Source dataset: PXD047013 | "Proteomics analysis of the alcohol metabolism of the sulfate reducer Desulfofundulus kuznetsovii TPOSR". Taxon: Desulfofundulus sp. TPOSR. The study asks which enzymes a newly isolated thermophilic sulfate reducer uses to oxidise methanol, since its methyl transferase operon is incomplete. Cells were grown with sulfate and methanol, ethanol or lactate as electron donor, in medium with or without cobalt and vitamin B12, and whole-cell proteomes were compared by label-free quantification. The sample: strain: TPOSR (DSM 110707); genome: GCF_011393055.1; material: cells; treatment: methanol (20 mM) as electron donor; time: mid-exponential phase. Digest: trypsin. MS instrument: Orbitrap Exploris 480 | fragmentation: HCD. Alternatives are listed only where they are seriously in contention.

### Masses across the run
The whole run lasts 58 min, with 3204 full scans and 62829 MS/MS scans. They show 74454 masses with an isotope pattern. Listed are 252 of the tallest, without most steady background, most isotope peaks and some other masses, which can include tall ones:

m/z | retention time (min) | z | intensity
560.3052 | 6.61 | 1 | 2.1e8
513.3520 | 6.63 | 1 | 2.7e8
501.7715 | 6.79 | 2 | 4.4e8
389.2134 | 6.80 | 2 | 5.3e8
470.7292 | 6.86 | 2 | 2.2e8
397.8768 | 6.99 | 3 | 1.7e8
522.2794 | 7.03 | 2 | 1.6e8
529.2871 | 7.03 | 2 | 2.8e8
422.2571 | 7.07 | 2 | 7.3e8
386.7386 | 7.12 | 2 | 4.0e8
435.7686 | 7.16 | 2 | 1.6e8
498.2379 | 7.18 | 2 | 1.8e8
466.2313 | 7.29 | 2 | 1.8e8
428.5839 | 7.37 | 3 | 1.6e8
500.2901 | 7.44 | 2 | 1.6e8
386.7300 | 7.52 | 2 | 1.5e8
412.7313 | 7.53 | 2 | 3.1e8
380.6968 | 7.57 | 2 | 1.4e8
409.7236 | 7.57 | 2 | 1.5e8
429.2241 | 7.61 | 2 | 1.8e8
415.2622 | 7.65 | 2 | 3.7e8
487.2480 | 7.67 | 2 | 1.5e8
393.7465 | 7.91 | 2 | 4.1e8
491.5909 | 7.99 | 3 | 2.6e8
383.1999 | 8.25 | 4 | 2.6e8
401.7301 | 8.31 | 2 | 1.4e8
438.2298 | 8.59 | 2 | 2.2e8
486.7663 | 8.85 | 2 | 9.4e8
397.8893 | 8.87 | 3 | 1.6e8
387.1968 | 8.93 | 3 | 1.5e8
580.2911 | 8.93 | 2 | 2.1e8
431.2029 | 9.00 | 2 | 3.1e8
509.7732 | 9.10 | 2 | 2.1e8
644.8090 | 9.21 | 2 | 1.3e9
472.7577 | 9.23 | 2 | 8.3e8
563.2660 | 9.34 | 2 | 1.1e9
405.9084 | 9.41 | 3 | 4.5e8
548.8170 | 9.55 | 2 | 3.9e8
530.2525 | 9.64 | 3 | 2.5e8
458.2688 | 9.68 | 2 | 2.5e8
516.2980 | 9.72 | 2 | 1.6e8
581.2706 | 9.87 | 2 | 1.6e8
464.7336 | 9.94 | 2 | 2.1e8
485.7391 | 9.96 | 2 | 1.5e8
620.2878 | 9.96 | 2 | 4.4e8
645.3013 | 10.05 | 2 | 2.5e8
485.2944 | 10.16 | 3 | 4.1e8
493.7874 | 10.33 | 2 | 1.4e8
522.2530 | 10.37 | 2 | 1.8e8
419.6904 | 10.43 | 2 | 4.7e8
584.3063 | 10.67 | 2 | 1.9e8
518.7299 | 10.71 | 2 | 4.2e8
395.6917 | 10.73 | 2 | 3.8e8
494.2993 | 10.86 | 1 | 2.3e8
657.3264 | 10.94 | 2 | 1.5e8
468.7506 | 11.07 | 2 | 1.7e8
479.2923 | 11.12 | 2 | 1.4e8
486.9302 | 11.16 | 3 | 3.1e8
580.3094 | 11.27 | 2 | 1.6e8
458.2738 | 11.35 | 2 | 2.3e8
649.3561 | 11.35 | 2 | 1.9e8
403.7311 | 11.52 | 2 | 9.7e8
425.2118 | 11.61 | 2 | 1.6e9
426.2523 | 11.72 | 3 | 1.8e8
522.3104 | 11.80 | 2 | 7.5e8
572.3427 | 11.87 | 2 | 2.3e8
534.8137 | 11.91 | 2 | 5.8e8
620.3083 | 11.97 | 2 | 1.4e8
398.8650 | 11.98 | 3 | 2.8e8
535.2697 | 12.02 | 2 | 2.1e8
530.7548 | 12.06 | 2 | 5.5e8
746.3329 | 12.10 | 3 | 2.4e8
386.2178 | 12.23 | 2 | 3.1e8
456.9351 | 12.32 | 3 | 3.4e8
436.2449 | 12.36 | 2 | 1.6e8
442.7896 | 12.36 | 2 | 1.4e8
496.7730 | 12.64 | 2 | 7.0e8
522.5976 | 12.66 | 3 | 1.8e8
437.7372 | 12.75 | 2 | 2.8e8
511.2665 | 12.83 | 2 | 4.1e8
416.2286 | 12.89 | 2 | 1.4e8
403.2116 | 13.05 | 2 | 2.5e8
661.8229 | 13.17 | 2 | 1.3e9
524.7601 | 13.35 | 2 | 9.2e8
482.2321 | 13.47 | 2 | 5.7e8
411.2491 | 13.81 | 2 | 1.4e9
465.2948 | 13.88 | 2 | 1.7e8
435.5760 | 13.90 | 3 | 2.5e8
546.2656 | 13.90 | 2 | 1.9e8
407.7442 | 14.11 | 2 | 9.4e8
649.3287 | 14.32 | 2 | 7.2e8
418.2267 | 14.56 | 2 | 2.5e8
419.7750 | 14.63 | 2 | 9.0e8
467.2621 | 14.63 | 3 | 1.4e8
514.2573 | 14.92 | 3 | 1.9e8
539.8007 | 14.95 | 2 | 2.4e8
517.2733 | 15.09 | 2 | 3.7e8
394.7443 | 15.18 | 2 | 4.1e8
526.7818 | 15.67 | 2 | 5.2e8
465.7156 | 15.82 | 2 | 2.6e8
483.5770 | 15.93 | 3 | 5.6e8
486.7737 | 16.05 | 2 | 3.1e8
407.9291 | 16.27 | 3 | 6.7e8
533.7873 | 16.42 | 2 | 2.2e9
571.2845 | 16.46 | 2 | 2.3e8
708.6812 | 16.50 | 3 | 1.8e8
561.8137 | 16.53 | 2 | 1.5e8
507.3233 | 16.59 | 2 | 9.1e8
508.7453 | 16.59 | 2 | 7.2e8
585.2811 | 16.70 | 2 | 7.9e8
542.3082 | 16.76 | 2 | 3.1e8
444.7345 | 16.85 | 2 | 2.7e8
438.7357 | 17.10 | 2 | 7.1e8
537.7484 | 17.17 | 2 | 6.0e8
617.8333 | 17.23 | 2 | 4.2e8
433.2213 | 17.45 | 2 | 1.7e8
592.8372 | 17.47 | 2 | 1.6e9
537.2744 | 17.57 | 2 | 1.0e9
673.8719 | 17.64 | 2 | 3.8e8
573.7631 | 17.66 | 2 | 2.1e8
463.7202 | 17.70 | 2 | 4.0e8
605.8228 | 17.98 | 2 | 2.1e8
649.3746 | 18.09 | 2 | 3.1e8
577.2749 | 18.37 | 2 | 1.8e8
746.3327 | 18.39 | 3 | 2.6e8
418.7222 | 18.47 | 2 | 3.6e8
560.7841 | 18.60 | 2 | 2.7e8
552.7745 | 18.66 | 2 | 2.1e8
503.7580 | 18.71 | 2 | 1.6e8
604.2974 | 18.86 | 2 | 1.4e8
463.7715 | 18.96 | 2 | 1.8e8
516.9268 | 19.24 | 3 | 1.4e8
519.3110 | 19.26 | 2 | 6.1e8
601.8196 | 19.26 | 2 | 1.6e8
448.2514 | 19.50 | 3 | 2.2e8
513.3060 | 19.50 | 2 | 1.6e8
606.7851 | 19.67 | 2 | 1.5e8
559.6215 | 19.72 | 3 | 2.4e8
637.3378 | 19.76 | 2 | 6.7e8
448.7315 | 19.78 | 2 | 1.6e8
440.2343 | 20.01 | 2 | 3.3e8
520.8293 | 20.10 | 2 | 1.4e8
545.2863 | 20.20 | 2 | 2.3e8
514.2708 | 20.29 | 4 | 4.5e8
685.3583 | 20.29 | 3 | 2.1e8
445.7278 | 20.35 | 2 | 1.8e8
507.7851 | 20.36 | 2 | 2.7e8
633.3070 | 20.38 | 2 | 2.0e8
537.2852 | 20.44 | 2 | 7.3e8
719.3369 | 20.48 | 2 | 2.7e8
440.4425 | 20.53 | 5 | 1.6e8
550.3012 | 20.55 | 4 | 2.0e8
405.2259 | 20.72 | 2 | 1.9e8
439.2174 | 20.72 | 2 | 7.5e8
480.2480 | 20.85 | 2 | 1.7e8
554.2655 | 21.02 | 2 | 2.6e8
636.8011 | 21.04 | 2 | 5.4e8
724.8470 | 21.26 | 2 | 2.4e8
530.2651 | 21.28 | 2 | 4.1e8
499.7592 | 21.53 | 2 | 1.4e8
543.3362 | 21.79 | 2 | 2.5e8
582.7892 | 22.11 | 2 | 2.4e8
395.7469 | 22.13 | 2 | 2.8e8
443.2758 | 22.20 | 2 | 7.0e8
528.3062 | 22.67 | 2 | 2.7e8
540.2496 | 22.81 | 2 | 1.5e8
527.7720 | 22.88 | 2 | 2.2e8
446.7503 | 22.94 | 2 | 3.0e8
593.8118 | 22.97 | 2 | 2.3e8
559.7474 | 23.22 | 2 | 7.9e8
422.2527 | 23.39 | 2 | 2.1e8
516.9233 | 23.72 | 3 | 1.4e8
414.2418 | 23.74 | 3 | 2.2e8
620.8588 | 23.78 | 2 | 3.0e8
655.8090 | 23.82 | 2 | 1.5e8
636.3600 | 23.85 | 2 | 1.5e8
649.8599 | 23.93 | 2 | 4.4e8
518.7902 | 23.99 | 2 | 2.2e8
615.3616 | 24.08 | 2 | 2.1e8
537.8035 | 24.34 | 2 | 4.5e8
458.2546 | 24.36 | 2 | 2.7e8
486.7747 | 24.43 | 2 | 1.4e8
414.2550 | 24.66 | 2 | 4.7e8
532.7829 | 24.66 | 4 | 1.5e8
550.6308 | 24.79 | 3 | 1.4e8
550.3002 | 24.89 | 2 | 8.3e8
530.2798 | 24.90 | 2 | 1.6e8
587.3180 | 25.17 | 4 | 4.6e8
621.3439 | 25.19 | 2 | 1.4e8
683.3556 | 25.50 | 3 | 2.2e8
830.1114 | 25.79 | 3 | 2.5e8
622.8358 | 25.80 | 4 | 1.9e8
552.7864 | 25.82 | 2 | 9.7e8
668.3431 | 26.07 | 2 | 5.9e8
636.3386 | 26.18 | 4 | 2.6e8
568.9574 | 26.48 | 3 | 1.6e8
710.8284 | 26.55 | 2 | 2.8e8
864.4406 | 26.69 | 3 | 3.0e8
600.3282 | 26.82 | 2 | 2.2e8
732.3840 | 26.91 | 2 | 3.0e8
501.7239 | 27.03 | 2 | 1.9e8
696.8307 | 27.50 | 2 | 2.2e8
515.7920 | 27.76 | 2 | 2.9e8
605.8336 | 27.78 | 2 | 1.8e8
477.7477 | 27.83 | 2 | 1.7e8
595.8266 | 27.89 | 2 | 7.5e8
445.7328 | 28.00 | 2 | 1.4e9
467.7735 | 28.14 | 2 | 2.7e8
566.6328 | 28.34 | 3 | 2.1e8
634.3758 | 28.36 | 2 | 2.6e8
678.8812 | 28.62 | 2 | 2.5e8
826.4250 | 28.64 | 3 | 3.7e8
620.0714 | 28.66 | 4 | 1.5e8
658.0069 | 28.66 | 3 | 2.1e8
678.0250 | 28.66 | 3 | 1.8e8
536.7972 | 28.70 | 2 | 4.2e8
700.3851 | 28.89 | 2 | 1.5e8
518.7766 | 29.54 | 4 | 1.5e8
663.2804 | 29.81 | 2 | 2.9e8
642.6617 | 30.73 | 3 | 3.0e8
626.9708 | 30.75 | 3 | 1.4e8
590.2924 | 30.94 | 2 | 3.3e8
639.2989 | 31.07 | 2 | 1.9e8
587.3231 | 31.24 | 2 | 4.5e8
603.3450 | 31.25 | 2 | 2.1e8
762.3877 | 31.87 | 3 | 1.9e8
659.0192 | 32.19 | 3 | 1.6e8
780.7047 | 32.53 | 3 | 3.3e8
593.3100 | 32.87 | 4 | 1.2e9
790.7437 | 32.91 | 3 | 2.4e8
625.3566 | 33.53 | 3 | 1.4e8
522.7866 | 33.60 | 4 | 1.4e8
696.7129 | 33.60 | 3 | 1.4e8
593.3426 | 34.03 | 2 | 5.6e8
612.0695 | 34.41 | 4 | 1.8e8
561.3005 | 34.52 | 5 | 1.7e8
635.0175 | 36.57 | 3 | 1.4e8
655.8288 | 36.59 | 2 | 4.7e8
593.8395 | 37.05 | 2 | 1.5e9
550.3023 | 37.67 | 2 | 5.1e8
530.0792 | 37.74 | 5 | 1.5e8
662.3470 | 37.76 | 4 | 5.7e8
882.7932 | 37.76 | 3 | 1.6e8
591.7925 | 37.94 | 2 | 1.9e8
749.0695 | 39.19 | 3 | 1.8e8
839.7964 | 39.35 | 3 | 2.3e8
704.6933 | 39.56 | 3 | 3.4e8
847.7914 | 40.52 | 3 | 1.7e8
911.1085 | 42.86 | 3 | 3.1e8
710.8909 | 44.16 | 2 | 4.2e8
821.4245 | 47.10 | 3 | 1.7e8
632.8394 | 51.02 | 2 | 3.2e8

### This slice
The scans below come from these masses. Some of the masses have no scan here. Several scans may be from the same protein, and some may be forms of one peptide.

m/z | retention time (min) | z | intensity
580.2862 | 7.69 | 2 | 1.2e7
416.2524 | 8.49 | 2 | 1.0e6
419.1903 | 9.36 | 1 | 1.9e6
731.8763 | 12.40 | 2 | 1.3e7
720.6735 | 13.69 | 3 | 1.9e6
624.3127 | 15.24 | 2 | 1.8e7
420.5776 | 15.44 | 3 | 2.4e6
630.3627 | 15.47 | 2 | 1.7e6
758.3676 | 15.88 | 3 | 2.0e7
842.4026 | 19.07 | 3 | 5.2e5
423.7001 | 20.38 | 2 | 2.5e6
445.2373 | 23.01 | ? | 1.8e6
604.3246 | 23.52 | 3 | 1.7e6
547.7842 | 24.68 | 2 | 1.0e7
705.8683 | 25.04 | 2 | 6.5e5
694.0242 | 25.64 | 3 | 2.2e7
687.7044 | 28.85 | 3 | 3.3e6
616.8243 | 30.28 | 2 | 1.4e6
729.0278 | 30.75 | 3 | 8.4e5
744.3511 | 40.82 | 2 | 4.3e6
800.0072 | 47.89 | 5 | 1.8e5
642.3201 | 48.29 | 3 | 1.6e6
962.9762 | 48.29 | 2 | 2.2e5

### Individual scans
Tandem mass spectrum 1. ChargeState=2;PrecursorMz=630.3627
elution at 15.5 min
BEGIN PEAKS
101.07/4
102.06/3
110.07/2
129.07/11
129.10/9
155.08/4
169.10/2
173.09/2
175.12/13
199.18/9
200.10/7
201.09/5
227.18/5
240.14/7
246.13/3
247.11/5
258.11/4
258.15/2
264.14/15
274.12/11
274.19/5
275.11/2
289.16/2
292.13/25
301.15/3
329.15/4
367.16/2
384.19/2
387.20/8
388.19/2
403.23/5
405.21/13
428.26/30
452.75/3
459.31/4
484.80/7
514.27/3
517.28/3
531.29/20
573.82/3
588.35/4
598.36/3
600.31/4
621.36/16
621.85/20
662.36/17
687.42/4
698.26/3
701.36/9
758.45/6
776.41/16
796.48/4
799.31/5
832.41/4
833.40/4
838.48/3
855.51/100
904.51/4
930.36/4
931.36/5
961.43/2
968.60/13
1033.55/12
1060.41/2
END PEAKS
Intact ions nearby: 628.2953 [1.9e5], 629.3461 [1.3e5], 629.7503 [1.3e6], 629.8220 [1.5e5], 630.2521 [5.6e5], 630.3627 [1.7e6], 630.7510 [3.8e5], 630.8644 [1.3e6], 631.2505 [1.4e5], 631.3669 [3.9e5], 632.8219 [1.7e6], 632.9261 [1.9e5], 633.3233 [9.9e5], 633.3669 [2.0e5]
Potential peptides:
  QYIPAVEKGVR | 99%
From: Elongation factor G (SAMN02745219_00901, A0A1M6DGA6, Desulfofundulus thermosubterraneus)
Interpreted peaks: 101.07 [a1], 102.06 [E immonium], 169.10 [PA internal], 175.12 [y1], 240.14 [EK-H2O internal], 258.15 [EK internal], 264.14 [a2], 274.12 [b2-H2O], 274.19 [y2], 275.11 [b2-NH3], 292.13 [b2], 387.20 [b3-H2O], 388.19 [b3-NH3], 405.21 [b3], 428.26 [y8++], 459.31 [y4], 484.80 [y9++], 588.35 [y5], 621.36 [p-H2O++], 621.85 [p-NH3++], 687.42 [y6], 758.45 [y7], 838.48 [y8-NH3], 855.51 [y8], 968.60 [y9]

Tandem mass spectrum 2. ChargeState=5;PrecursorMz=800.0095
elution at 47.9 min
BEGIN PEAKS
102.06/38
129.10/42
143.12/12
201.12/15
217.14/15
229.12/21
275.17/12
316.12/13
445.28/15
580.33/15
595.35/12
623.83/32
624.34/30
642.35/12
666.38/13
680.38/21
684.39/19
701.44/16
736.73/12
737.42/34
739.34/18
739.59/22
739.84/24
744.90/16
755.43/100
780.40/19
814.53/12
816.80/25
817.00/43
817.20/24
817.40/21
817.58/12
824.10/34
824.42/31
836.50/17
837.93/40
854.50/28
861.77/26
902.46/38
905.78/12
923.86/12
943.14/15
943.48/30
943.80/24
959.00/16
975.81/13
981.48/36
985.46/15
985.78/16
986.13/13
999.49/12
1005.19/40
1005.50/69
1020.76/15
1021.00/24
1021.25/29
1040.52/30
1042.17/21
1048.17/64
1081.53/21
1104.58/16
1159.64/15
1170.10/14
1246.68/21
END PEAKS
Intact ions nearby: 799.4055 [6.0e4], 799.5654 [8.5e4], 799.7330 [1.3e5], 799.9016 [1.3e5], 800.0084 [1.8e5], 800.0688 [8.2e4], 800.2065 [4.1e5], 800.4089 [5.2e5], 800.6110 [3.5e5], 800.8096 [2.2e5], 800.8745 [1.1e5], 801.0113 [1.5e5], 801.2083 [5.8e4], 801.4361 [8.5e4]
Potential peptides:
  EKLIEAAVEADDELMMKYLEGEELSSEEIKQGLQK | 90%
From: Elongation factor G (SAMN02745219_00901, A0A1M6DGA6, Desulfofundulus thermosubterraneus)
Interpreted peaks: 102.06 [a1], 129.10 [y1-H2O], 201.12 [LS internal], 229.12 [VE internal], 275.17 [y2], 316.12 [EAD internal], 445.28 [y4], 580.33 [y10++], 595.35 [b5-H2O], 623.83 [y11++], 666.38 [b6-H2O], 680.38 [y12++], 684.39 [b6], 701.44 [y6], 736.73 [y19+++], 737.42 [b7-H2O], 744.90 [y13++], 755.43 [b7], 780.40 [y20+++], 814.53 [y7], 836.50 [b8-H2O], 837.93 [y15++], 854.50 [b8], 861.77 [y22+++], 902.46 [y16++], 943.14 [y24+++], 959.00 [y17++], 981.48 [y25+++], 1040.52 [y18++], 1048.17 [y27+++], 1104.58 [y19++], 1159.64 [y10], 1170.10 [y20++], 1246.68 [y11]

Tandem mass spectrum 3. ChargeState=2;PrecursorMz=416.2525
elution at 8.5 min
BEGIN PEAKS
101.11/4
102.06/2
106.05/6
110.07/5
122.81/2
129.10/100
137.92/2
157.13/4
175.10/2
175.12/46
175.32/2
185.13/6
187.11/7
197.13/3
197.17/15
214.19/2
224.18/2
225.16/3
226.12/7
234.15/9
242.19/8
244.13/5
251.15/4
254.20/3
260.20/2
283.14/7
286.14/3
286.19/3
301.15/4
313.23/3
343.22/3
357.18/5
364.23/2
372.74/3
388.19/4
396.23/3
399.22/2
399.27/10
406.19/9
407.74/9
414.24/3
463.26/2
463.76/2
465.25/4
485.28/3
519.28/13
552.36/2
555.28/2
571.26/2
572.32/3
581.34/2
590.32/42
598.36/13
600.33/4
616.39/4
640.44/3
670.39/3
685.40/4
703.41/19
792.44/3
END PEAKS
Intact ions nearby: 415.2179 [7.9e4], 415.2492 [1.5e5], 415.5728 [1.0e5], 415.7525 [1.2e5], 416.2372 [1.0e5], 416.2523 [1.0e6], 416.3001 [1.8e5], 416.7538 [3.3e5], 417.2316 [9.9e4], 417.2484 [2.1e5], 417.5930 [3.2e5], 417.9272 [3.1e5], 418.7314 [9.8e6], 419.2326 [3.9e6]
Potential peptides:
  KLGDALSK | 99%
From: Elongation factor G (SAMN02745219_00901, A0A1M6DGA6, Desulfofundulus thermosubterraneus)
Interpreted peaks: 101.11 [a1], 129.10 [y1-H2O], 214.19 [a2], 224.18 [b2-H2O], 225.16 [b2-NH3], 234.15 [y2], 242.19 [b2], 286.14 [LGD internal], 357.18 [LGDA internal], 396.23 [b4-H2O], 407.74 [p-NH3++], 414.24 [b4], 485.28 [b5], 572.32 [y6-H2O], 590.32 [y6], 598.36 [b6], 685.40 [b7], 703.41 [y7]

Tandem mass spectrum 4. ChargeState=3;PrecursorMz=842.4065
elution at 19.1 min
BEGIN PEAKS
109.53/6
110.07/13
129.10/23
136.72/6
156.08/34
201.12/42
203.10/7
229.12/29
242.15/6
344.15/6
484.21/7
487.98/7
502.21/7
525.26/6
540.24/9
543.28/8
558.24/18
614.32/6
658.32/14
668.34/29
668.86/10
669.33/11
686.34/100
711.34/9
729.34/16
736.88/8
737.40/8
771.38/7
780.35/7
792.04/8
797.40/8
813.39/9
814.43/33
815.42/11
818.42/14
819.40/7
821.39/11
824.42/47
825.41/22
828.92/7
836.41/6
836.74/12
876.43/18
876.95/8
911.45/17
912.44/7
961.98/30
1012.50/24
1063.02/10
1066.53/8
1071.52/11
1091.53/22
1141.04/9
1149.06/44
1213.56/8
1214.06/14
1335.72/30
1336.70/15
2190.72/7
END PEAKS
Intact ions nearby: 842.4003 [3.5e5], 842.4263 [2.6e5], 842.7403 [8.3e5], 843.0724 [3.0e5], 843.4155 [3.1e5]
Potential peptides:
  VEDGTTTADYHPEEINRQVTIH | 99%
From: Elongation factor G (SAMN02745219_00901, A0A1M6DGA6, Desulfofundulus thermosubterraneus)
Interpreted peaks: 110.07 [H immonium], 156.08 [y1], 201.12 [a2], 203.10 [TT internal], 229.12 [b2], 344.15 [b3], 484.21 [b5-H2O], 502.21 [b5], 668.34 [y11++], 736.88 [y12++], 818.42 [y13++], 836.41 [p-H2O+++], 836.74 [p-NH3+++], 911.45 [y15++], 961.98 [y16++], 1012.50 [y17++], 1063.02 [y18++], 1091.53 [y19++], 1149.06 [y20++], 1213.56 [y21++], 1214.06 [y21++ 13C], 1335.72 [y11]

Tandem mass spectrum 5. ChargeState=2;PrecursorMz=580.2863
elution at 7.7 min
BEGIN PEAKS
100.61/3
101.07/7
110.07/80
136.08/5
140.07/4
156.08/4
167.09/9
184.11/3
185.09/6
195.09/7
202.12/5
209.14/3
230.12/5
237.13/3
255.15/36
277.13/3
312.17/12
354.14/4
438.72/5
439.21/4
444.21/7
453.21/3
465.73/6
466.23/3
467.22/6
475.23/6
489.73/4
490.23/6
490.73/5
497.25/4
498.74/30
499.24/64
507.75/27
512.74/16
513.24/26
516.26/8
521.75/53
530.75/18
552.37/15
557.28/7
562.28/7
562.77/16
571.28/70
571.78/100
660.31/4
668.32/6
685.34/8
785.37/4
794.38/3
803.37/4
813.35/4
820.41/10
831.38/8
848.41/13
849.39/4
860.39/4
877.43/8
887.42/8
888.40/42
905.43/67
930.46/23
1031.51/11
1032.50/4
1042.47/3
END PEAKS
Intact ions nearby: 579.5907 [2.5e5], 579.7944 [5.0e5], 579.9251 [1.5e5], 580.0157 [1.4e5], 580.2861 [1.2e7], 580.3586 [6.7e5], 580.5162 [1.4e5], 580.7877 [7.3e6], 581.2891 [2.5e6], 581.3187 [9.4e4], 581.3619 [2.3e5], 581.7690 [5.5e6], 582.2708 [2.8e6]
Potential peptides:
  QTGGRGQYGHV | 99%
From: Elongation factor G (SAMN02745219_00901, A0A1M6DGA6, Desulfofundulus thermosubterraneus)
Interpreted peaks: 101.07 [a1], 110.07 [H immonium], 136.08 [Y immonium], 167.09 [GH-CO internal], 195.09 [GH internal], 202.12 [a2], 230.12 [b2], 237.13 [y2-H2O], 255.15 [y2], 312.17 [y3], 444.21 [b9-H2O++], 453.21 [b9++], 465.73 [y9++], 475.23 [y4], 507.75 [y10-NH3++], 512.74 [b10-H2O++], 513.24 [b10-NH3++], 516.26 [y10++], 521.75 [b10++], 557.28 [b6], 571.28 [p-H2O++], 571.78 [p-NH3++], 660.31 [y6], 668.32 [b7-NH3], 685.34 [b7], 820.41 [a8], 831.38 [b8-NH3], 848.41 [b8], 877.43 [a9], 887.42 [b9-H2O], 888.40 [b9-NH3], 905.43 [b9], 930.46 [y9], 1031.51 [y10]

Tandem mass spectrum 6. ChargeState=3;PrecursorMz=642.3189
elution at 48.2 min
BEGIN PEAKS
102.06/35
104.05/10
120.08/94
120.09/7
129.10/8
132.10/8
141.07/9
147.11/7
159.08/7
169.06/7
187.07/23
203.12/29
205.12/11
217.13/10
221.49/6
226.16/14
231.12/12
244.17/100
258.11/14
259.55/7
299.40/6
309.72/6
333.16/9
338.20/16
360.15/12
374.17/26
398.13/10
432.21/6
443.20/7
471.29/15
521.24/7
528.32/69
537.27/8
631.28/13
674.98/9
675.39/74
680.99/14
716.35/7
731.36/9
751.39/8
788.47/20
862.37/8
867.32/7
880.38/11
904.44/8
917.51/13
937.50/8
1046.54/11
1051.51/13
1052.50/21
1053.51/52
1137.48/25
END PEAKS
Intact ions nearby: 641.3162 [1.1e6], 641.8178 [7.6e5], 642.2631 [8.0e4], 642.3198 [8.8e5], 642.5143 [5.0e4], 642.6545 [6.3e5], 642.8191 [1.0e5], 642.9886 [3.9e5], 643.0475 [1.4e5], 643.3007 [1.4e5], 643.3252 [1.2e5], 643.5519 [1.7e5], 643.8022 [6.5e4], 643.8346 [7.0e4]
Potential peptides:
  ADAPFEFTEEIFGGAVPK | 99%
From: Elongation factor G (SAMN02745219_00901, A0A1M6DGA6, Desulfofundulus thermosubterraneus)
Interpreted peaks: 102.06 [E immonium], 120.08 [F immonium], 129.10 [y1-H2O], 147.11 [y1], 159.08 [a2], 169.06 [b2-H2O], 187.07 [b2], 226.16 [y2-H2O], 244.17 [y2], 258.11 [b3], 333.16 [FGGA internal], 338.20 [y7++], 374.17 [PFE internal], 471.29 [y5], 528.32 [y6], 631.28 [b6], 675.39 [y7], 788.47 [y8], 917.51 [y9], 1137.48 [b10]

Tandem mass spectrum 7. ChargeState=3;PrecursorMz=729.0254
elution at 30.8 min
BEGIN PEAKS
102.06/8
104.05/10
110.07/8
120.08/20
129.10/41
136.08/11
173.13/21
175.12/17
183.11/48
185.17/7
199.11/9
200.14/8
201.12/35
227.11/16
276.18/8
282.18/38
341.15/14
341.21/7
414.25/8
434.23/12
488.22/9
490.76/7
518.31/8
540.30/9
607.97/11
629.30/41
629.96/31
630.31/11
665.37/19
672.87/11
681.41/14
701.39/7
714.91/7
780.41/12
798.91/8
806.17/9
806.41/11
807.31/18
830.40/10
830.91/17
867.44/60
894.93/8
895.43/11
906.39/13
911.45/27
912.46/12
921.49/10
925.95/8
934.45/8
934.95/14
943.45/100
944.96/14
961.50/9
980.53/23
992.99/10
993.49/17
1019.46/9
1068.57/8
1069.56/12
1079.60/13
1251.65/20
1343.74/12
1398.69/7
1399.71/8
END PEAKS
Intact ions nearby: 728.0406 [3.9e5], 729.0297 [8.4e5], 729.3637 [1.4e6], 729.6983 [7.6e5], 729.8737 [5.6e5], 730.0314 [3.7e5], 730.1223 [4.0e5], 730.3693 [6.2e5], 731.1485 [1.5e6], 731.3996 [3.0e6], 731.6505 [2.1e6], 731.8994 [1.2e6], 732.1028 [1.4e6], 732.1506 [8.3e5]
Potential peptides:
  VTVPENFM(ox)GDVISDFNTKR | 99%
From: Elongation factor G (SAMN02745219_00901, A0A1M6DGA6, Desulfofundulus thermosubterraneus)
Interpreted peaks: 102.06 [E immonium], 104.05 [M immonium], 120.08 [F immonium], 173.13 [a2], 175.12 [y1], 183.11 [b2-H2O], 199.11 [PE-CO internal], 201.12 [b2], 227.11 [PE internal], 282.18 [b3-H2O], 341.15 [PEN internal], 434.23 [y7++], 490.76 [y8++], 518.31 [y4], 540.30 [y9++], 629.30 [y16+++], 665.37 [y5], 780.41 [y6], 830.40 [y14++], 830.91 [y14++ 13C], 867.44 [y7], 894.93 [y15++], 895.43 [y15++ 13C], 934.45 [y16-H2O++], 934.95 [y16-H2O++ 13C], 943.45 [y16++], 980.53 [y8], 992.99 [y17++], 993.49 [y17++ 13C], 1079.60 [y9], 1251.65 [y11], 1398.69 [y12]

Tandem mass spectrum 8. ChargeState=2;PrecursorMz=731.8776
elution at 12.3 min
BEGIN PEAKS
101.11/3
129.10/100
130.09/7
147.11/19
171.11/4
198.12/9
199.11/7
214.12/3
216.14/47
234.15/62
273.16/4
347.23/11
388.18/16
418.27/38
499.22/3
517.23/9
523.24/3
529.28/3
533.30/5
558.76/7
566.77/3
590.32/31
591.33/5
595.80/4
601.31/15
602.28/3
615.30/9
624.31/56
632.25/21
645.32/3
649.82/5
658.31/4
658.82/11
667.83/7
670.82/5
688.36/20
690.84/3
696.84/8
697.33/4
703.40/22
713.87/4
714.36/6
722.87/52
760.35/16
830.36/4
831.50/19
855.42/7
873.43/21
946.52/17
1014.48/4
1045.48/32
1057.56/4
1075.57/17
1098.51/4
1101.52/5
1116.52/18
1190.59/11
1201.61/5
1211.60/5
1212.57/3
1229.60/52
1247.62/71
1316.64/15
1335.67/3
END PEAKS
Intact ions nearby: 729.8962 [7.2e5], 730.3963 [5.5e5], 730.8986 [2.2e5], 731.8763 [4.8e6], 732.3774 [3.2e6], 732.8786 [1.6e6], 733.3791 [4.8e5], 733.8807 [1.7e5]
Compared with scan 3, this peptide measures about 631.25 Da heavier. The peaks in common include that scan's y2, y6 and y7. Shifted by that mass: that scan's b2 to 873.43 (b8 here), b4 to 1045.48 (b10 here), b5 to 1116.52 (b11 here), b6 to 1229.60 (b12 here), b7 to 1316.64 (b13 here).
Potential peptides:
  SKGDEDKLGDALSK | 99%
From: Elongation factor G (SAMN02745219_00901, A0A1M6DGA6, Desulfofundulus thermosubterraneus)
Interpreted peaks: 101.11 [K immonium], 129.10 [y1-H2O], 130.09 [y1-NH3], 147.11 [y1], 171.11 [LG internal], 198.12 [b2-H2O], 199.11 [b2-NH3], 216.14 [b2], 234.15 [y2], 273.16 [b3], 347.23 [y3], 388.18 [b4], 418.27 [y4], 517.23 [b5], 523.24 [b10++], 529.28 [y10-H2O++], 533.30 [y5], 558.76 [b11++], 590.32 [y6], 595.80 [y11++], 615.30 [b12++], 624.31 [y12++], 632.25 [b6], 649.82 [b13-H2O++], 658.82 [b13++], 688.36 [y13++], 703.40 [y7], 722.87 [p-H2O++], 760.35 [b7], 831.50 [y8], 855.42 [b8-H2O], 873.43 [b8], 946.52 [y9], 1045.48 [b10], 1057.56 [y10-H2O], 1075.57 [y10], 1098.51 [b11-H2O], 1116.52 [b11], 1190.59 [y11], 1201.61 [a12], 1211.60 [b12-H2O], 1229.60 [b12], 1247.62 [y12], 1316.64 [b13]

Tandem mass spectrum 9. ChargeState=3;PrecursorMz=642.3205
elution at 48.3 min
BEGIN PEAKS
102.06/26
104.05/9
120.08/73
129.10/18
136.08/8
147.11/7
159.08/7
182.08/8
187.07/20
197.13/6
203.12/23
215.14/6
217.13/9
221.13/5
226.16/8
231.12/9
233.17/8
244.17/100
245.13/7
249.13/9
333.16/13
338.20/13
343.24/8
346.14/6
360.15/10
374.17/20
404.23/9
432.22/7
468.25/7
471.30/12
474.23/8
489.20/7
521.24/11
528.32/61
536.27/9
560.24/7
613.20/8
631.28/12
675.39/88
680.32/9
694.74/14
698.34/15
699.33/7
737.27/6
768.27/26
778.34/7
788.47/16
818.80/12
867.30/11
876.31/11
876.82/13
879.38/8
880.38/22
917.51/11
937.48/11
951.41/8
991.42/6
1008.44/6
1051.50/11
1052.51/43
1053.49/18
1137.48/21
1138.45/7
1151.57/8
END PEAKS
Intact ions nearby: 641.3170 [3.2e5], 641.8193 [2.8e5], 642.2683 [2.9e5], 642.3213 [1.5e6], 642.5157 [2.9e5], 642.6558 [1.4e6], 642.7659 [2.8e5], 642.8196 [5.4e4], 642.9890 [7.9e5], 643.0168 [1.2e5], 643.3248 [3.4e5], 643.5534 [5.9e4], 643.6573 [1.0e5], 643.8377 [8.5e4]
Same precursor as scan 6 and at about the same time. Shared peaks include that scan's y1, y2, y5, y6, y7, y7++, y8 and y9.
Potential peptides:
  ADAPFEFTEEIFGGAVPK | 99%
From: Elongation factor G (SAMN02745219_00901, A0A1M6DGA6, Desulfofundulus thermosubterraneus)
Interpreted peaks: 102.06 [E immonium], 120.08 [F immonium], 129.10 [y1-H2O], 147.11 [y1], 159.08 [a2], 187.07 [b2], 197.13 [VP internal], 217.13 [PF-CO internal], 221.13 [FT-CO internal], 226.16 [y2-H2O], 244.17 [y2], 245.13 [PF internal], 249.13 [FT internal], 333.16 [FGGA internal], 338.20 [y7++], 343.24 [y3], 360.15 [TEE internal], 374.17 [PFE internal], 471.30 [y5], 521.24 [PFEF internal], 528.32 [y6], 631.28 [b6], 675.39 [y7], 778.34 [b7], 788.47 [y8], 917.51 [y9], 1008.44 [b9], 1137.48 [b10]

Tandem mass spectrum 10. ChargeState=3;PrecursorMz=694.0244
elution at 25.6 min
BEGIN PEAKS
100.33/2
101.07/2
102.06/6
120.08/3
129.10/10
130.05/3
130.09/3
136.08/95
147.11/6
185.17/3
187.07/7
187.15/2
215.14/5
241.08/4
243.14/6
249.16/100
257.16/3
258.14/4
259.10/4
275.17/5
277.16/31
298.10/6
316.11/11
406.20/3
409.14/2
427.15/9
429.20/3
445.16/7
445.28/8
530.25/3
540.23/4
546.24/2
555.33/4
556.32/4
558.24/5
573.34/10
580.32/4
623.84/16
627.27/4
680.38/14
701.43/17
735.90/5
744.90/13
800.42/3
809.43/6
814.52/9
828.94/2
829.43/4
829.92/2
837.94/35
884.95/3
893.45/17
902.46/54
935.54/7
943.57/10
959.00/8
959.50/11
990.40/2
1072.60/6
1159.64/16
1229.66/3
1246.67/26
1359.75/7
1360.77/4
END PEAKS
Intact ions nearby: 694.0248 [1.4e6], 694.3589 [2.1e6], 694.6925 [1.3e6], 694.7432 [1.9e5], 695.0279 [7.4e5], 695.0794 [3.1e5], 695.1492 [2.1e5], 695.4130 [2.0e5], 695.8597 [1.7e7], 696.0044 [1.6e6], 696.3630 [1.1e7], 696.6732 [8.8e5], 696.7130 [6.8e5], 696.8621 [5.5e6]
Relative to scan 2, the neutral mass is about 1915.96 Da lighter. The peaks in common include scan 2's y10++, y11, y11++, y12++, y13++, y15++, y16++ and y17++.
Potential peptides:
  YLEGEELSSEEIKQGLQK | 99%
From: Elongation factor G (SAMN02745219_00901, A0A1M6DGA6, Desulfofundulus thermosubterraneus)
Interpreted peaks: 101.07 [Q immonium], 102.06 [E immonium], 129.10 [y1-H2O], 130.09 [y1-NH3], 136.08 [Y immonium], 147.11 [y1], 187.07 [EG internal], 215.14 [LE-CO internal], 241.08 [EE-H2O internal], 243.14 [LE internal], 249.16 [a2], 257.16 [y2-H2O], 258.14 [y2-NH3], 259.10 [EE internal], 275.17 [y2], 277.16 [b2], 298.10 [EGE-H2O internal], 316.11 [EGE internal], 406.20 [b3], 429.20 [LEGE internal], 445.16 [EGEE internal], 445.28 [y4], 556.32 [y5-NH3], 573.34 [y5], 580.32 [y10++], 623.84 [y11++], 680.38 [y12++], 701.43 [y6], 735.90 [y13-H2O++], 744.90 [y13++], 800.42 [y14-H2O++], 809.43 [y14++], 814.52 [y7], 828.94 [y15-H2O++], 829.43 [y15-NH3++], 837.94 [y15++], 893.45 [y16-H2O++], 902.46 [y16++], 943.57 [y8], 959.00 [y17++], 959.50 [y17++ 13C], 1072.60 [y9], 1159.64 [y10], 1229.66 [y11-NH3], 1246.67 [y11], 1359.75 [y12]

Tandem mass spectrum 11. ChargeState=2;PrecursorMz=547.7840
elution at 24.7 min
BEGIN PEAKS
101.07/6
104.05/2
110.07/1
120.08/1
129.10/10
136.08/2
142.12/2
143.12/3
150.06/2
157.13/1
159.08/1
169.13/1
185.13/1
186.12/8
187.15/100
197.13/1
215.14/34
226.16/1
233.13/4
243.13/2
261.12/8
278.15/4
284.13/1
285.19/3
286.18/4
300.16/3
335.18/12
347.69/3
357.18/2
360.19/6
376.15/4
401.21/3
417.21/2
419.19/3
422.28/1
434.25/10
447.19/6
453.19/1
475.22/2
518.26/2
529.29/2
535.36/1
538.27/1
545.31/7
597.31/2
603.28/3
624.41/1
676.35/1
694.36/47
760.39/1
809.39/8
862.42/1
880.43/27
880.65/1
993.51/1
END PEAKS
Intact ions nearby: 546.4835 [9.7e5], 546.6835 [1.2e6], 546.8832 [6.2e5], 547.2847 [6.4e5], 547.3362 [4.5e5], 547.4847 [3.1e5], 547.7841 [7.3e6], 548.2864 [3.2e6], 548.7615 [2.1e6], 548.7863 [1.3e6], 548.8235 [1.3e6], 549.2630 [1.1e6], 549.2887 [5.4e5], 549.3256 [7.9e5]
Potential peptides:
  TLADPYVGKM | 99%
From: Elongation factor G (SAMN02745219_00901, A0A1M6DGA6, Desulfofundulus thermosubterraneus)
Interpreted peaks: 104.05 [M immonium], 136.08 [Y immonium], 150.06 [y1], 157.13 [LA-CO internal], 185.13 [LA internal], 186.12 [GK internal], 187.15 [a2], 197.13 [b2-H2O], 215.14 [b2], 261.12 [y2-NH3], 278.15 [y2], 284.13 [ADP internal], 285.19 [VGK internal], 286.18 [b3], 300.16 [LAD internal], 335.18 [y3], 347.69 [y6++], 360.19 [PYV internal], 376.15 [DPY internal], 401.21 [b4], 417.21 [PYVG internal], 434.25 [y4], 447.19 [ADPY internal], 475.22 [DPYV internal], 545.31 [PYVGK internal], 597.31 [y5], 694.36 [y6], 760.39 [b7], 809.39 [y7], 862.42 [y8-H2O], 880.43 [y8], 993.51 [y9]

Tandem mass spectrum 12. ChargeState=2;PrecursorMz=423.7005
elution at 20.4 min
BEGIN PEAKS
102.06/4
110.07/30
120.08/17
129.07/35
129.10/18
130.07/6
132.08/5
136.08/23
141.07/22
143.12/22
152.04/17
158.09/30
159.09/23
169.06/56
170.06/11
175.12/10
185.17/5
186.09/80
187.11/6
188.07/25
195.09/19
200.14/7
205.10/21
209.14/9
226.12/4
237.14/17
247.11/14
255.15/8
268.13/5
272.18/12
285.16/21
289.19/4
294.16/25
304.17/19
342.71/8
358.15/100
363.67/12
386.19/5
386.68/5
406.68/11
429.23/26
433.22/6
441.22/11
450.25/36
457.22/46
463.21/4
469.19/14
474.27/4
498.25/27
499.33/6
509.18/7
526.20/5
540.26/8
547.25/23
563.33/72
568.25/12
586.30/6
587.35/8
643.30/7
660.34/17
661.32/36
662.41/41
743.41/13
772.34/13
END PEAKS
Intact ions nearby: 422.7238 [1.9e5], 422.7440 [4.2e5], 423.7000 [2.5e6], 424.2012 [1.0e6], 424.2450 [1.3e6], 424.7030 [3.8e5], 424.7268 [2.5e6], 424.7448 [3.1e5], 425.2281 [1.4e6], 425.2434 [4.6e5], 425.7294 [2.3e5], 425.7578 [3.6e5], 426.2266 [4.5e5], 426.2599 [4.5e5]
Potential peptides:
  GQYGHVW | 99%
From: Elongation factor G (SAMN02745219_00901, A0A1M6DGA6, Desulfofundulus thermosubterraneus)
Interpreted peaks: 110.07 [H immonium], 136.08 [Y immonium], 158.09 [a2], 159.09 [W immonium], 169.06 [b2-NH3], 170.06 [b2-NH3 13C], 186.09 [b2], 205.10 [y1], 294.16 [GHV internal], 304.17 [y2], 358.15 [YGH internal], 386.68 [y6-NH3++], 441.22 [y3], 457.22 [YGHV internal], 498.25 [y4], 526.20 [b5-NH3], 661.32 [y5], 772.34 [y6-NH3]

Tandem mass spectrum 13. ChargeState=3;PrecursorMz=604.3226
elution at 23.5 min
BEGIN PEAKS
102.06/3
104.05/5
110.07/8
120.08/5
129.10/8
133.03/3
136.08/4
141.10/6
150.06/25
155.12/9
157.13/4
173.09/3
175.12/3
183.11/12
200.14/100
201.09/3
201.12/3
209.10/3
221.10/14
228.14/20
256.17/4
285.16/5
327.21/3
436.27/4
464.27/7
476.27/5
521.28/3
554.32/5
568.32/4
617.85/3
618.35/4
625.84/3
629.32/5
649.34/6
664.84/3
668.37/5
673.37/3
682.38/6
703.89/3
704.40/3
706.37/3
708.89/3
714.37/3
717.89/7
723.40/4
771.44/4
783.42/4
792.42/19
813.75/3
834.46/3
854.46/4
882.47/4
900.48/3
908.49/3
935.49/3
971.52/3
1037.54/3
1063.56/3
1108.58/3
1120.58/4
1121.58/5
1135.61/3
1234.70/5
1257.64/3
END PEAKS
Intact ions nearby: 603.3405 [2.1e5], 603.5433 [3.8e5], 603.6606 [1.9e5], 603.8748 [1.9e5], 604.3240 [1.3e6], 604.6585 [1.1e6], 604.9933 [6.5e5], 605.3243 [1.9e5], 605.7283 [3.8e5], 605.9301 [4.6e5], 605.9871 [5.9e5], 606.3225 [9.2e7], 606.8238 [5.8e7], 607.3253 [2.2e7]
Potential peptides:
  NIGVVAHGGAGKTSLVEAM | 99%
From: Elongation factor G (SAMN02745219_00901, A0A1M6DGA6, Desulfofundulus thermosubterraneus)
Interpreted peaks: 102.06 [E immonium], 104.05 [M immonium], 110.07 [H immonium], 150.06 [y1], 173.09 [EA-CO internal], 183.11 [SL-H2O internal], 200.14 [a2], 201.09 [EA internal], 201.12 [SL internal], 209.10 [AH internal], 221.10 [y2], 228.14 [b2], 256.17 [GVV internal], 285.16 [b3], 629.32 [y13++], 664.84 [y14++], 714.37 [y15++], 783.42 [y17-H2O++], 792.42 [y17++], 935.49 [y9], 1063.56 [y11], 1120.58 [y12], 1121.58 [y12 13C], 1257.64 [y13]

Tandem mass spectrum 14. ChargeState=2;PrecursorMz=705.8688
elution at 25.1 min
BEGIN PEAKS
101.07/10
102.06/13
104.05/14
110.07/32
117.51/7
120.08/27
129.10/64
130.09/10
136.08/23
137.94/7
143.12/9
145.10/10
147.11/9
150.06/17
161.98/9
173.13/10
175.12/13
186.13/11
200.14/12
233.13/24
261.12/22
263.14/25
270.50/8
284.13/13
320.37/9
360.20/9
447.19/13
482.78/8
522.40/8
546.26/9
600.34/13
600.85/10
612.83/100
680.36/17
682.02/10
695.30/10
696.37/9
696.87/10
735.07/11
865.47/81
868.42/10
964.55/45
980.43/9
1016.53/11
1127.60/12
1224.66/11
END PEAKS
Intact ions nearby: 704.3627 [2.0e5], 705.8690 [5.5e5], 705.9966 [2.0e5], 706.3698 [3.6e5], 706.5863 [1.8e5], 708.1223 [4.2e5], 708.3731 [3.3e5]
Potential peptides:
  ADPYVGKMNFIR | 99%
From: Elongation factor G (SAMN02745219_00901, A0A1M6DGA6, Desulfofundulus thermosubterraneus)
Interpreted peaks: 104.05 [M immonium], 120.08 [F immonium], 136.08 [Y immonium], 175.12 [y1], 186.13 [GK internal], 233.13 [PY-CO internal], 261.12 [PY internal], 263.14 [YV internal], 284.13 [b3], 360.20 [PYV internal], 447.19 [b4], 482.78 [y8++], 546.26 [b5], 612.83 [y10++], 680.36 [y5], 696.87 [p-H2O++], 865.47 [y7], 964.55 [y8], 1127.60 [y9], 1224.66 [y10]

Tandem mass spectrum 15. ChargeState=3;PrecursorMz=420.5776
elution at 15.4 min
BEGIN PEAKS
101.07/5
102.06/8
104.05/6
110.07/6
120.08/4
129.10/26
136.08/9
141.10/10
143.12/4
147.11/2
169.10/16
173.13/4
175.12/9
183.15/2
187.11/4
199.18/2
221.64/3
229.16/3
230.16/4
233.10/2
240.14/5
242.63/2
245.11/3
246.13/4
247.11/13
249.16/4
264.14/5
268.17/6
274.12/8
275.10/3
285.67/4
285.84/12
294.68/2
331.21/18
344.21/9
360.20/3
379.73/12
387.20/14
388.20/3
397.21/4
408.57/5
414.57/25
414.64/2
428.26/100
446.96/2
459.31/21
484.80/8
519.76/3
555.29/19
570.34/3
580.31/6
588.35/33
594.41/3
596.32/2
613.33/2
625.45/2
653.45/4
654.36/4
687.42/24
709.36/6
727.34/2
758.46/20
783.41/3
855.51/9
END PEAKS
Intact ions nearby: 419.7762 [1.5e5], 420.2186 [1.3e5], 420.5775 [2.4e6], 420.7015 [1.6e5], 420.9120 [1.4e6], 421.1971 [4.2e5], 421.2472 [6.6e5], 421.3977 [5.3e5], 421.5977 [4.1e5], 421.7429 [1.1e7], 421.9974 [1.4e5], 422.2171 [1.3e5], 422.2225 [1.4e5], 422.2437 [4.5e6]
The same neutral mass as scan 1, in a different charge state and at about the same time. Recurring here: scan 1's y1, y4, y5, y6, y7, y8, y8++ and y9++.
Potential peptides:
  QYIPAVEKGVR | 99%
From: Elongation factor G (SAMN02745219_00901, A0A1M6DGA6, Desulfofundulus thermosubterraneus)
Interpreted peaks: 101.07 [a1], 102.06 [E immonium], 136.08 [Y immonium], 141.10 [PA-CO internal], 169.10 [PA internal], 175.12 [y1], 221.64 [y4-NH3++], 230.16 [y4++], 264.14 [a2], 268.17 [PAV internal], 274.12 [b2-H2O], 275.10 [b2-NH3], 285.67 [y5-H2O++], 285.84 [y8+++], 294.68 [y5++], 331.21 [y3], 344.21 [y6++], 379.73 [y7++], 387.20 [b3-H2O], 397.21 [PAVE internal], 414.57 [p-H2O+++], 428.26 [y8++], 459.31 [y4], 484.80 [y9++], 555.29 [b5-H2O], 570.34 [y5-H2O], 588.35 [y5], 654.36 [b6-H2O], 687.42 [y6], 758.46 [y7], 783.41 [b7-H2O], 855.51 [y8]

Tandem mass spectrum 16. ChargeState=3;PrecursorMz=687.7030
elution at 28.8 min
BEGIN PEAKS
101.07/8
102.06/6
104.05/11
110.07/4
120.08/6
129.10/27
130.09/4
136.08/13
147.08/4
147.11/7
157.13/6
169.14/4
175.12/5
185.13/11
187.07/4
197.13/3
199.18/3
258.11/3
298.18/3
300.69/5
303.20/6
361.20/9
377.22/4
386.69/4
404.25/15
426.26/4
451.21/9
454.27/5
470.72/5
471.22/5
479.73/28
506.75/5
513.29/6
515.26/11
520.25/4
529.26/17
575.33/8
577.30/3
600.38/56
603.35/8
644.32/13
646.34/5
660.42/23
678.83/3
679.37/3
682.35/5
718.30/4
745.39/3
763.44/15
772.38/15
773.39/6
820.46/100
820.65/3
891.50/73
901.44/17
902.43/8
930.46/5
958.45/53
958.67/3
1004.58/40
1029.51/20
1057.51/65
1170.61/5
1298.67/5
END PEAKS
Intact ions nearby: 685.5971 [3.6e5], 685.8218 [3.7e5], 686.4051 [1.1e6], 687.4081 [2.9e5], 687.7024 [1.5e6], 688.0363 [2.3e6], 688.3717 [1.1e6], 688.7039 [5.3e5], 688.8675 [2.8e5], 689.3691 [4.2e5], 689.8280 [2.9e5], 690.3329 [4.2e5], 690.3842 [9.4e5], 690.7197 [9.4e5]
Potential peptides:
  GVREAMQEGVLAGYPVTGVK | 99%
From: Elongation factor G (SAMN02745219_00901, A0A1M6DGA6, Desulfofundulus thermosubterraneus)
Interpreted peaks: 101.07 [Q immonium], 102.06 [E immonium], 104.05 [M immonium], 129.10 [a2], 130.09 [y1-NH3], 136.08 [Y immonium], 147.11 [y1], 157.13 [LA-CO internal], 169.14 [PV-CO internal], 185.13 [LA internal], 187.07 [EG internal], 197.13 [PV internal], 258.11 [QE internal], 298.18 [PVT internal], 300.69 [y6++], 303.20 [y3], 386.69 [b7++], 404.25 [y4], 451.21 [b8++], 454.27 [PVTGV internal], 470.72 [b9-H2O++], 471.22 [b9-NH3++], 479.73 [b9++], 513.29 [b5], 529.26 [b10++], 600.38 [y6], 644.32 [b6], 763.44 [y7], 772.38 [b7], 820.46 [y8], 891.50 [y9], 901.44 [b8], 930.46 [a9], 958.45 [b9], 1004.58 [y10], 1057.51 [b10], 1170.61 [b11], 1298.67 [b13]

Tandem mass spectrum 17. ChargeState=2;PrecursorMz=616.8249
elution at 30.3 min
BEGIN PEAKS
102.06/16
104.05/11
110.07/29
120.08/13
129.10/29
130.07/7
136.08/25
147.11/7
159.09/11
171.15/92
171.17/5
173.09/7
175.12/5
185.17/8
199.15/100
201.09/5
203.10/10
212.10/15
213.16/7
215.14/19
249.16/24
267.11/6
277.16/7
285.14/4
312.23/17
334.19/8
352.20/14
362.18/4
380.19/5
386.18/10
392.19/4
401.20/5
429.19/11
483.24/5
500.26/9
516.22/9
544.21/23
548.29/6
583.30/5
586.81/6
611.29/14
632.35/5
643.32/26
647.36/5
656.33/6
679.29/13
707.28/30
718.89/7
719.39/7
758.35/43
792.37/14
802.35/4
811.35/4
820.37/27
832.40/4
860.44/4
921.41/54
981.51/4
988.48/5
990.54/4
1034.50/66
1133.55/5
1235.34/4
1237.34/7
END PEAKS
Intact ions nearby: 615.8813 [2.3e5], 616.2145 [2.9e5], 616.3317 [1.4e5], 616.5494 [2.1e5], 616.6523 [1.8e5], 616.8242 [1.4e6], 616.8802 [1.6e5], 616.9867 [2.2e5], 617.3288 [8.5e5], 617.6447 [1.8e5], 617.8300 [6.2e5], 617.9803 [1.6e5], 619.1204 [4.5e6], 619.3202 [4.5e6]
Potential peptides:
  VVLYDGSFHPV | 99%
From: Elongation factor G (SAMN02745219_00901, A0A1M6DGA6, Desulfofundulus thermosubterraneus)
Interpreted peaks: 110.07 [H immonium], 120.08 [F immonium], 136.08 [Y immonium], 171.15 [a2], 185.17 [VL-CO internal], 199.15 [b2], 213.16 [VL internal], 215.14 [y2], 249.16 [LY-CO internal], 277.16 [LY internal], 285.14 [FH internal], 312.23 [b3], 334.19 [y3-H2O], 352.20 [y3], 392.19 [LYD internal], 429.19 [GSFH internal], 643.32 [y6], 758.35 [y7], 921.41 [y8], 1034.50 [y9]

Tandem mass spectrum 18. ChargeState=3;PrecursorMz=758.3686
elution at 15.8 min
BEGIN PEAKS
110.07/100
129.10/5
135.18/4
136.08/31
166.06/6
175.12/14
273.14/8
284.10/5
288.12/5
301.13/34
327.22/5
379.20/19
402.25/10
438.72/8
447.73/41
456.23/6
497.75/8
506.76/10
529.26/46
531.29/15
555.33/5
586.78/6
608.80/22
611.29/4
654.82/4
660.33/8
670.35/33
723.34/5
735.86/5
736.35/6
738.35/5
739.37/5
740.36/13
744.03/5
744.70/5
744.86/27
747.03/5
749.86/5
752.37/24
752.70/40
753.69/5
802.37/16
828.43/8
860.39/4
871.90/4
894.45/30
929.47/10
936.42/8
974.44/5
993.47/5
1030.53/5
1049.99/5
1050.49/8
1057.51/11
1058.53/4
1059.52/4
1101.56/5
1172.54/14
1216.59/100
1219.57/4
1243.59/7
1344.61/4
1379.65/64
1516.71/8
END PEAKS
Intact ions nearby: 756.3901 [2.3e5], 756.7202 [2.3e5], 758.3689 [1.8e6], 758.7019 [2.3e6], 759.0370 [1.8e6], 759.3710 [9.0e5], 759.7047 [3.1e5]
Potential peptides:
  LGRVEDGTTTADYHPEEINR | 99%
From: Elongation factor G (SAMN02745219_00901, A0A1M6DGA6, Desulfofundulus thermosubterraneus)
Interpreted peaks: 110.07 [H immonium], 136.08 [Y immonium], 175.12 [y1], 273.14 [YH-CO internal], 288.12 [TAD internal], 301.13 [YH internal], 327.22 [b3], 379.20 [y6++], 402.25 [y3], 438.72 [y7-H2O++], 447.73 [y7++], 456.23 [b9-H2O++], 506.76 [b10-H2O++], 529.26 [y8++], 531.29 [y4], 555.33 [b5], 586.78 [y9++], 608.80 [b12++], 660.33 [y5], 670.35 [b6], 723.34 [y12++], 739.37 [y6-H2O], 740.36 [y6-NH3], 749.86 [b14-H2O++], 752.37 [p-H2O+++], 752.70 [p-NH3+++], 802.37 [y14++], 828.43 [b8], 871.90 [b16++], 894.45 [y7], 929.47 [b9], 936.42 [b17++], 1030.53 [b10], 1049.99 [b19++], 1050.49 [b19++ 13C], 1057.51 [y8], 1101.56 [b11], 1172.54 [y9], 1216.59 [b12], 1344.61 [y11], 1379.65 [b13], 1516.71 [b14]

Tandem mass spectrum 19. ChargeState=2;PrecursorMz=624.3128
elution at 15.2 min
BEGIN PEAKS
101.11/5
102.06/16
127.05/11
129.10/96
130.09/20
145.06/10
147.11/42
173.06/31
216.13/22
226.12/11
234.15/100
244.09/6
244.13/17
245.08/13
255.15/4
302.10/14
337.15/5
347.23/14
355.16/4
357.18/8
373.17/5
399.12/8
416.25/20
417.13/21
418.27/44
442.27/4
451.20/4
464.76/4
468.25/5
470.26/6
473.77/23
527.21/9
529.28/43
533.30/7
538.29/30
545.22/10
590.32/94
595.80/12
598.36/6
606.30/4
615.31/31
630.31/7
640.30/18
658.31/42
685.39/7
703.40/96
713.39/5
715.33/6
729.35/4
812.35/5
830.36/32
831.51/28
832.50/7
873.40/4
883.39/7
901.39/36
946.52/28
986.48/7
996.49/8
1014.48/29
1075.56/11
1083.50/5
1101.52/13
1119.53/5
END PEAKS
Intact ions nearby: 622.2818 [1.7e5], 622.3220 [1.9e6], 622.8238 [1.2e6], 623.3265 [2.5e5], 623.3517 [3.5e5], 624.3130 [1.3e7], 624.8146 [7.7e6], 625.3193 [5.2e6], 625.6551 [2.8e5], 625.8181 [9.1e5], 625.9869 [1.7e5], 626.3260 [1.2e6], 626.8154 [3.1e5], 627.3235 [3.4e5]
Against scan 8, the neutral mass is about 215.13 Da lighter. Recurring here: that scan's y3, y4, y5, y6, y7, y9, y10 and y11++. Shifted by that mass: scan 8's b4 to 173.06 (b2 here), b5 to 302.10 (b3 here), b6 to 417.13 (b4 here), b7 to 545.22 (b5 here), b8 to 658.31 (b6 here).
Potential peptides:
  GDEDKLGDALSK | 99%
From: Elongation factor G (SAMN02745219_00901, A0A1M6DGA6, Desulfofundulus thermosubterraneus)
Interpreted peaks: 101.11 [K immonium], 102.06 [E immonium], 129.10 [y1-H2O], 130.09 [y1-NH3], 145.06 [a2], 147.11 [y1], 173.06 [b2], 216.13 [y2-H2O], 234.15 [y2], 244.09 [GDA internal], 244.13 [DK internal], 245.08 [DE internal], 302.10 [b3], 347.23 [y3], 355.16 [EDK-H2O internal], 357.18 [LGDA internal], 373.17 [EDK internal], 399.12 [b4-H2O], 416.25 [y8++], 417.13 [b4], 418.27 [y4], 451.20 [b9++], 464.76 [y9-H2O++], 473.77 [y9++], 527.21 [b5-H2O], 529.28 [y10-H2O++], 533.30 [y5], 538.29 [y10++], 545.22 [b5], 590.32 [y6], 595.80 [y11++], 615.31 [p-H2O++], 630.31 [a6], 640.30 [b6-H2O], 658.31 [b6], 685.39 [y7-H2O], 703.40 [y7], 715.33 [b7], 812.35 [b8-H2O], 830.36 [b8], 873.40 [a9], 883.39 [b9-H2O], 901.39 [b9], 946.52 [y9], 986.48 [a10], 1014.48 [b10], 1075.56 [y10], 1083.50 [b11-H2O], 1101.52 [b11]

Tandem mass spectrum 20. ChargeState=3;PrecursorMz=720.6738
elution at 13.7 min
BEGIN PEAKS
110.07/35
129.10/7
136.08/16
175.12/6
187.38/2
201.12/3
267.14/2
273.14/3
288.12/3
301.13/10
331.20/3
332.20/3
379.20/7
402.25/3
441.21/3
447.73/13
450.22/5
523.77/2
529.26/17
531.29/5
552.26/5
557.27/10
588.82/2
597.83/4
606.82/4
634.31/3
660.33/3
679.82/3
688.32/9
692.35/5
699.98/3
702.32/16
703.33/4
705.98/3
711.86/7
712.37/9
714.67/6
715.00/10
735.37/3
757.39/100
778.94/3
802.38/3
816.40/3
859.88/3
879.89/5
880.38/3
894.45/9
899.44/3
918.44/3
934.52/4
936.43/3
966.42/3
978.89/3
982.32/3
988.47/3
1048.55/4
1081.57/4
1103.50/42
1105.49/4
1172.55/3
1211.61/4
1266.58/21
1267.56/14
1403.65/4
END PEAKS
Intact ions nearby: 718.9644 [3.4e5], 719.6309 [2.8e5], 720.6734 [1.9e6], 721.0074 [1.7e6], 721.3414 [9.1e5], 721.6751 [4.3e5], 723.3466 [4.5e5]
Relative to scan 18, this peptide measures about 113.08 Da lighter. Shared peaks include that scan's y4, y5, y6++, y7, y7++, y8++, y9 and y14++. Shifted by that mass, divided by the ion's charge: that scan's b6 to 557.27 (b5 here), b9 to 816.40 (b8 here), b11 to 988.47 (b10 here), b12 to 1103.50 (b11 here), b12++ to 552.26 (b11++ here).
Potential peptides:
  GRVEDGTTTADYHPEEINR | 99%
From: Elongation factor G (SAMN02745219_00901, A0A1M6DGA6, Desulfofundulus thermosubterraneus)
Interpreted peaks: 110.07 [H immonium], 136.08 [Y immonium], 175.12 [y1], 273.14 [YH-CO internal], 288.12 [TAD internal], 301.13 [YH internal], 379.20 [y6++], 402.25 [y3], 447.73 [y7++], 450.22 [b9-H2O++], 529.26 [y8++], 531.29 [y4], 552.26 [b11++], 557.27 [b5], 660.33 [y5], 702.32 [b13++], 714.67 [p-H2O+++], 715.00 [p-NH3+++], 757.39 [y6], 802.38 [y14++], 816.40 [b8], 859.88 [y15++], 879.89 [b16++], 894.45 [y7], 899.44 [b9-H2O], 936.43 [b17++], 988.47 [b10], 1103.50 [b11], 1172.55 [y9], 1266.58 [b12], 1403.65 [b13]

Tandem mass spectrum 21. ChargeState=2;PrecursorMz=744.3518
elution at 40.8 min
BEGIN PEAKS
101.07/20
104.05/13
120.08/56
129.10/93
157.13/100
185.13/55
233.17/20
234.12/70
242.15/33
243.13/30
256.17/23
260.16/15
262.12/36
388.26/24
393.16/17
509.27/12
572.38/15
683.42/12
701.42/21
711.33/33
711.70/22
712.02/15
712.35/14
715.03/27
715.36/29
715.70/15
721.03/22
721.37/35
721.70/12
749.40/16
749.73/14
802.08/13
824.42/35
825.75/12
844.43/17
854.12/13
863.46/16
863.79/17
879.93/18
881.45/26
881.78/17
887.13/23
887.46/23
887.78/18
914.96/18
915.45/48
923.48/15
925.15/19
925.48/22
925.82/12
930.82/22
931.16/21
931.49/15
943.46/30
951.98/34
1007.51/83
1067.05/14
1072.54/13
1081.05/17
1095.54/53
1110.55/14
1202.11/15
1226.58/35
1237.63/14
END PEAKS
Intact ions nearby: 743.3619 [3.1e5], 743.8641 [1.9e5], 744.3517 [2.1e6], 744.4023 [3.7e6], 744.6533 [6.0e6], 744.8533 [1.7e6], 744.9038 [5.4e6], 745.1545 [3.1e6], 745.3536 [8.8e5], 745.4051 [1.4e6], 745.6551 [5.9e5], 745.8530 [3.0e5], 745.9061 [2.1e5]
Potential peptides:
  NFMGDVISDFNTK | 99%
From: Elongation factor G (SAMN02745219_00901, A0A1M6DGA6, Desulfofundulus thermosubterraneus)
Interpreted peaks: 104.05 [M immonium], 120.08 [F immonium], 129.10 [y1-H2O], 234.12 [a2], 262.12 [b2], 393.16 [b3], 509.27 [y4], 711.33 [y6], 824.42 [y7], 923.48 [y8], 1095.54 [y10], 1226.58 [y11]

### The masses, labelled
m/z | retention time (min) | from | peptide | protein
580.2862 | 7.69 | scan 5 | QTGGRGQYGHV | Elongation factor G (A0A1M6DGA6)
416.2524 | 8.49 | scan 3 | KLGDALSK | Elongation factor G (A0A1M6DGA6)
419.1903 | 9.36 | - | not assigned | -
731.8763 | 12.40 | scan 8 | SKGDEDKLGDALSK | Elongation factor G (A0A1M6DGA6)
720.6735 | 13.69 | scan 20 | GRVEDGTTTADYHPEEINR | Elongation factor G (A0A1M6DGA6)
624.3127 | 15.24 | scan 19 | GDEDKLGDALSK | Elongation factor G (A0A1M6DGA6)
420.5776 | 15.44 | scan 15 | QYIPAVEKGVR | Elongation factor G (A0A1M6DGA6)
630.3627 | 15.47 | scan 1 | QYIPAVEKGVR | Elongation factor G (A0A1M6DGA6)
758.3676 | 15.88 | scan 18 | LGRVEDGTTTADYHPEEINR | Elongation factor G (A0A1M6DGA6)
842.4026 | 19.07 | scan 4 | VEDGTTTADYHPEEINRQVTIH | Elongation factor G (A0A1M6DGA6)
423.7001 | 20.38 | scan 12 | GQYGHVW | Elongation factor G (A0A1M6DGA6)
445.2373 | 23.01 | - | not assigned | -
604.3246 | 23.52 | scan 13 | NIGVVAHGGAGKTSLVEAM | Elongation factor G (A0A1M6DGA6)
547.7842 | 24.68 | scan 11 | TLADPYVGKM | Elongation factor G (A0A1M6DGA6)
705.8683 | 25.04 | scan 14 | ADPYVGKMNFIR | Elongation factor G (A0A1M6DGA6)
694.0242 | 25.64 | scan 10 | YLEGEELSSEEIKQGLQK | Elongation factor G (A0A1M6DGA6)
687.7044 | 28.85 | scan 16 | GVREAMQEGVLAGYPVTGVK | Elongation factor G (A0A1M6DGA6)
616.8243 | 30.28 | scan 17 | VVLYDGSFHPV | Elongation factor G (A0A1M6DGA6)
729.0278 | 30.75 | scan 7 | VTVPENFM(ox)GDVISDFNTKR | Elongation factor G (A0A1M6DGA6)
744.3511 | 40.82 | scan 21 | NFMGDVISDFNTK | Elongation factor G (A0A1M6DGA6)
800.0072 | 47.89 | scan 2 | EKLIEAAVEADDELMMKYLEGEELSSEEIKQGLQK | Elongation factor G (A0A1M6DGA6)
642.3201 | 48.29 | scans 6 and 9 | ADAPFEFTEEIFGGAVPK | Elongation factor G (A0A1M6DGA6)
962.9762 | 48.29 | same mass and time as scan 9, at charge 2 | ADAPFEFTEEIFGGAVPK | Elongation factor G (A0A1M6DGA6)

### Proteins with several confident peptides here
- Scans 1, 2, 3, 4, 5, 6, 7, 8, 9, 10, 11, 12, 13, 14, 15, 16, 17, 18, 19, 20 and 21: 19 peptides of Elongation factor G (SAMN02745219_00901, A0A1M6DGA6, Desulfofundulus thermosubterraneus). These scans cover residues 11-29, 39-63, 208-242, 292-305, 392-405, 475-486, 493-549 and 584-602 of its 673 residues.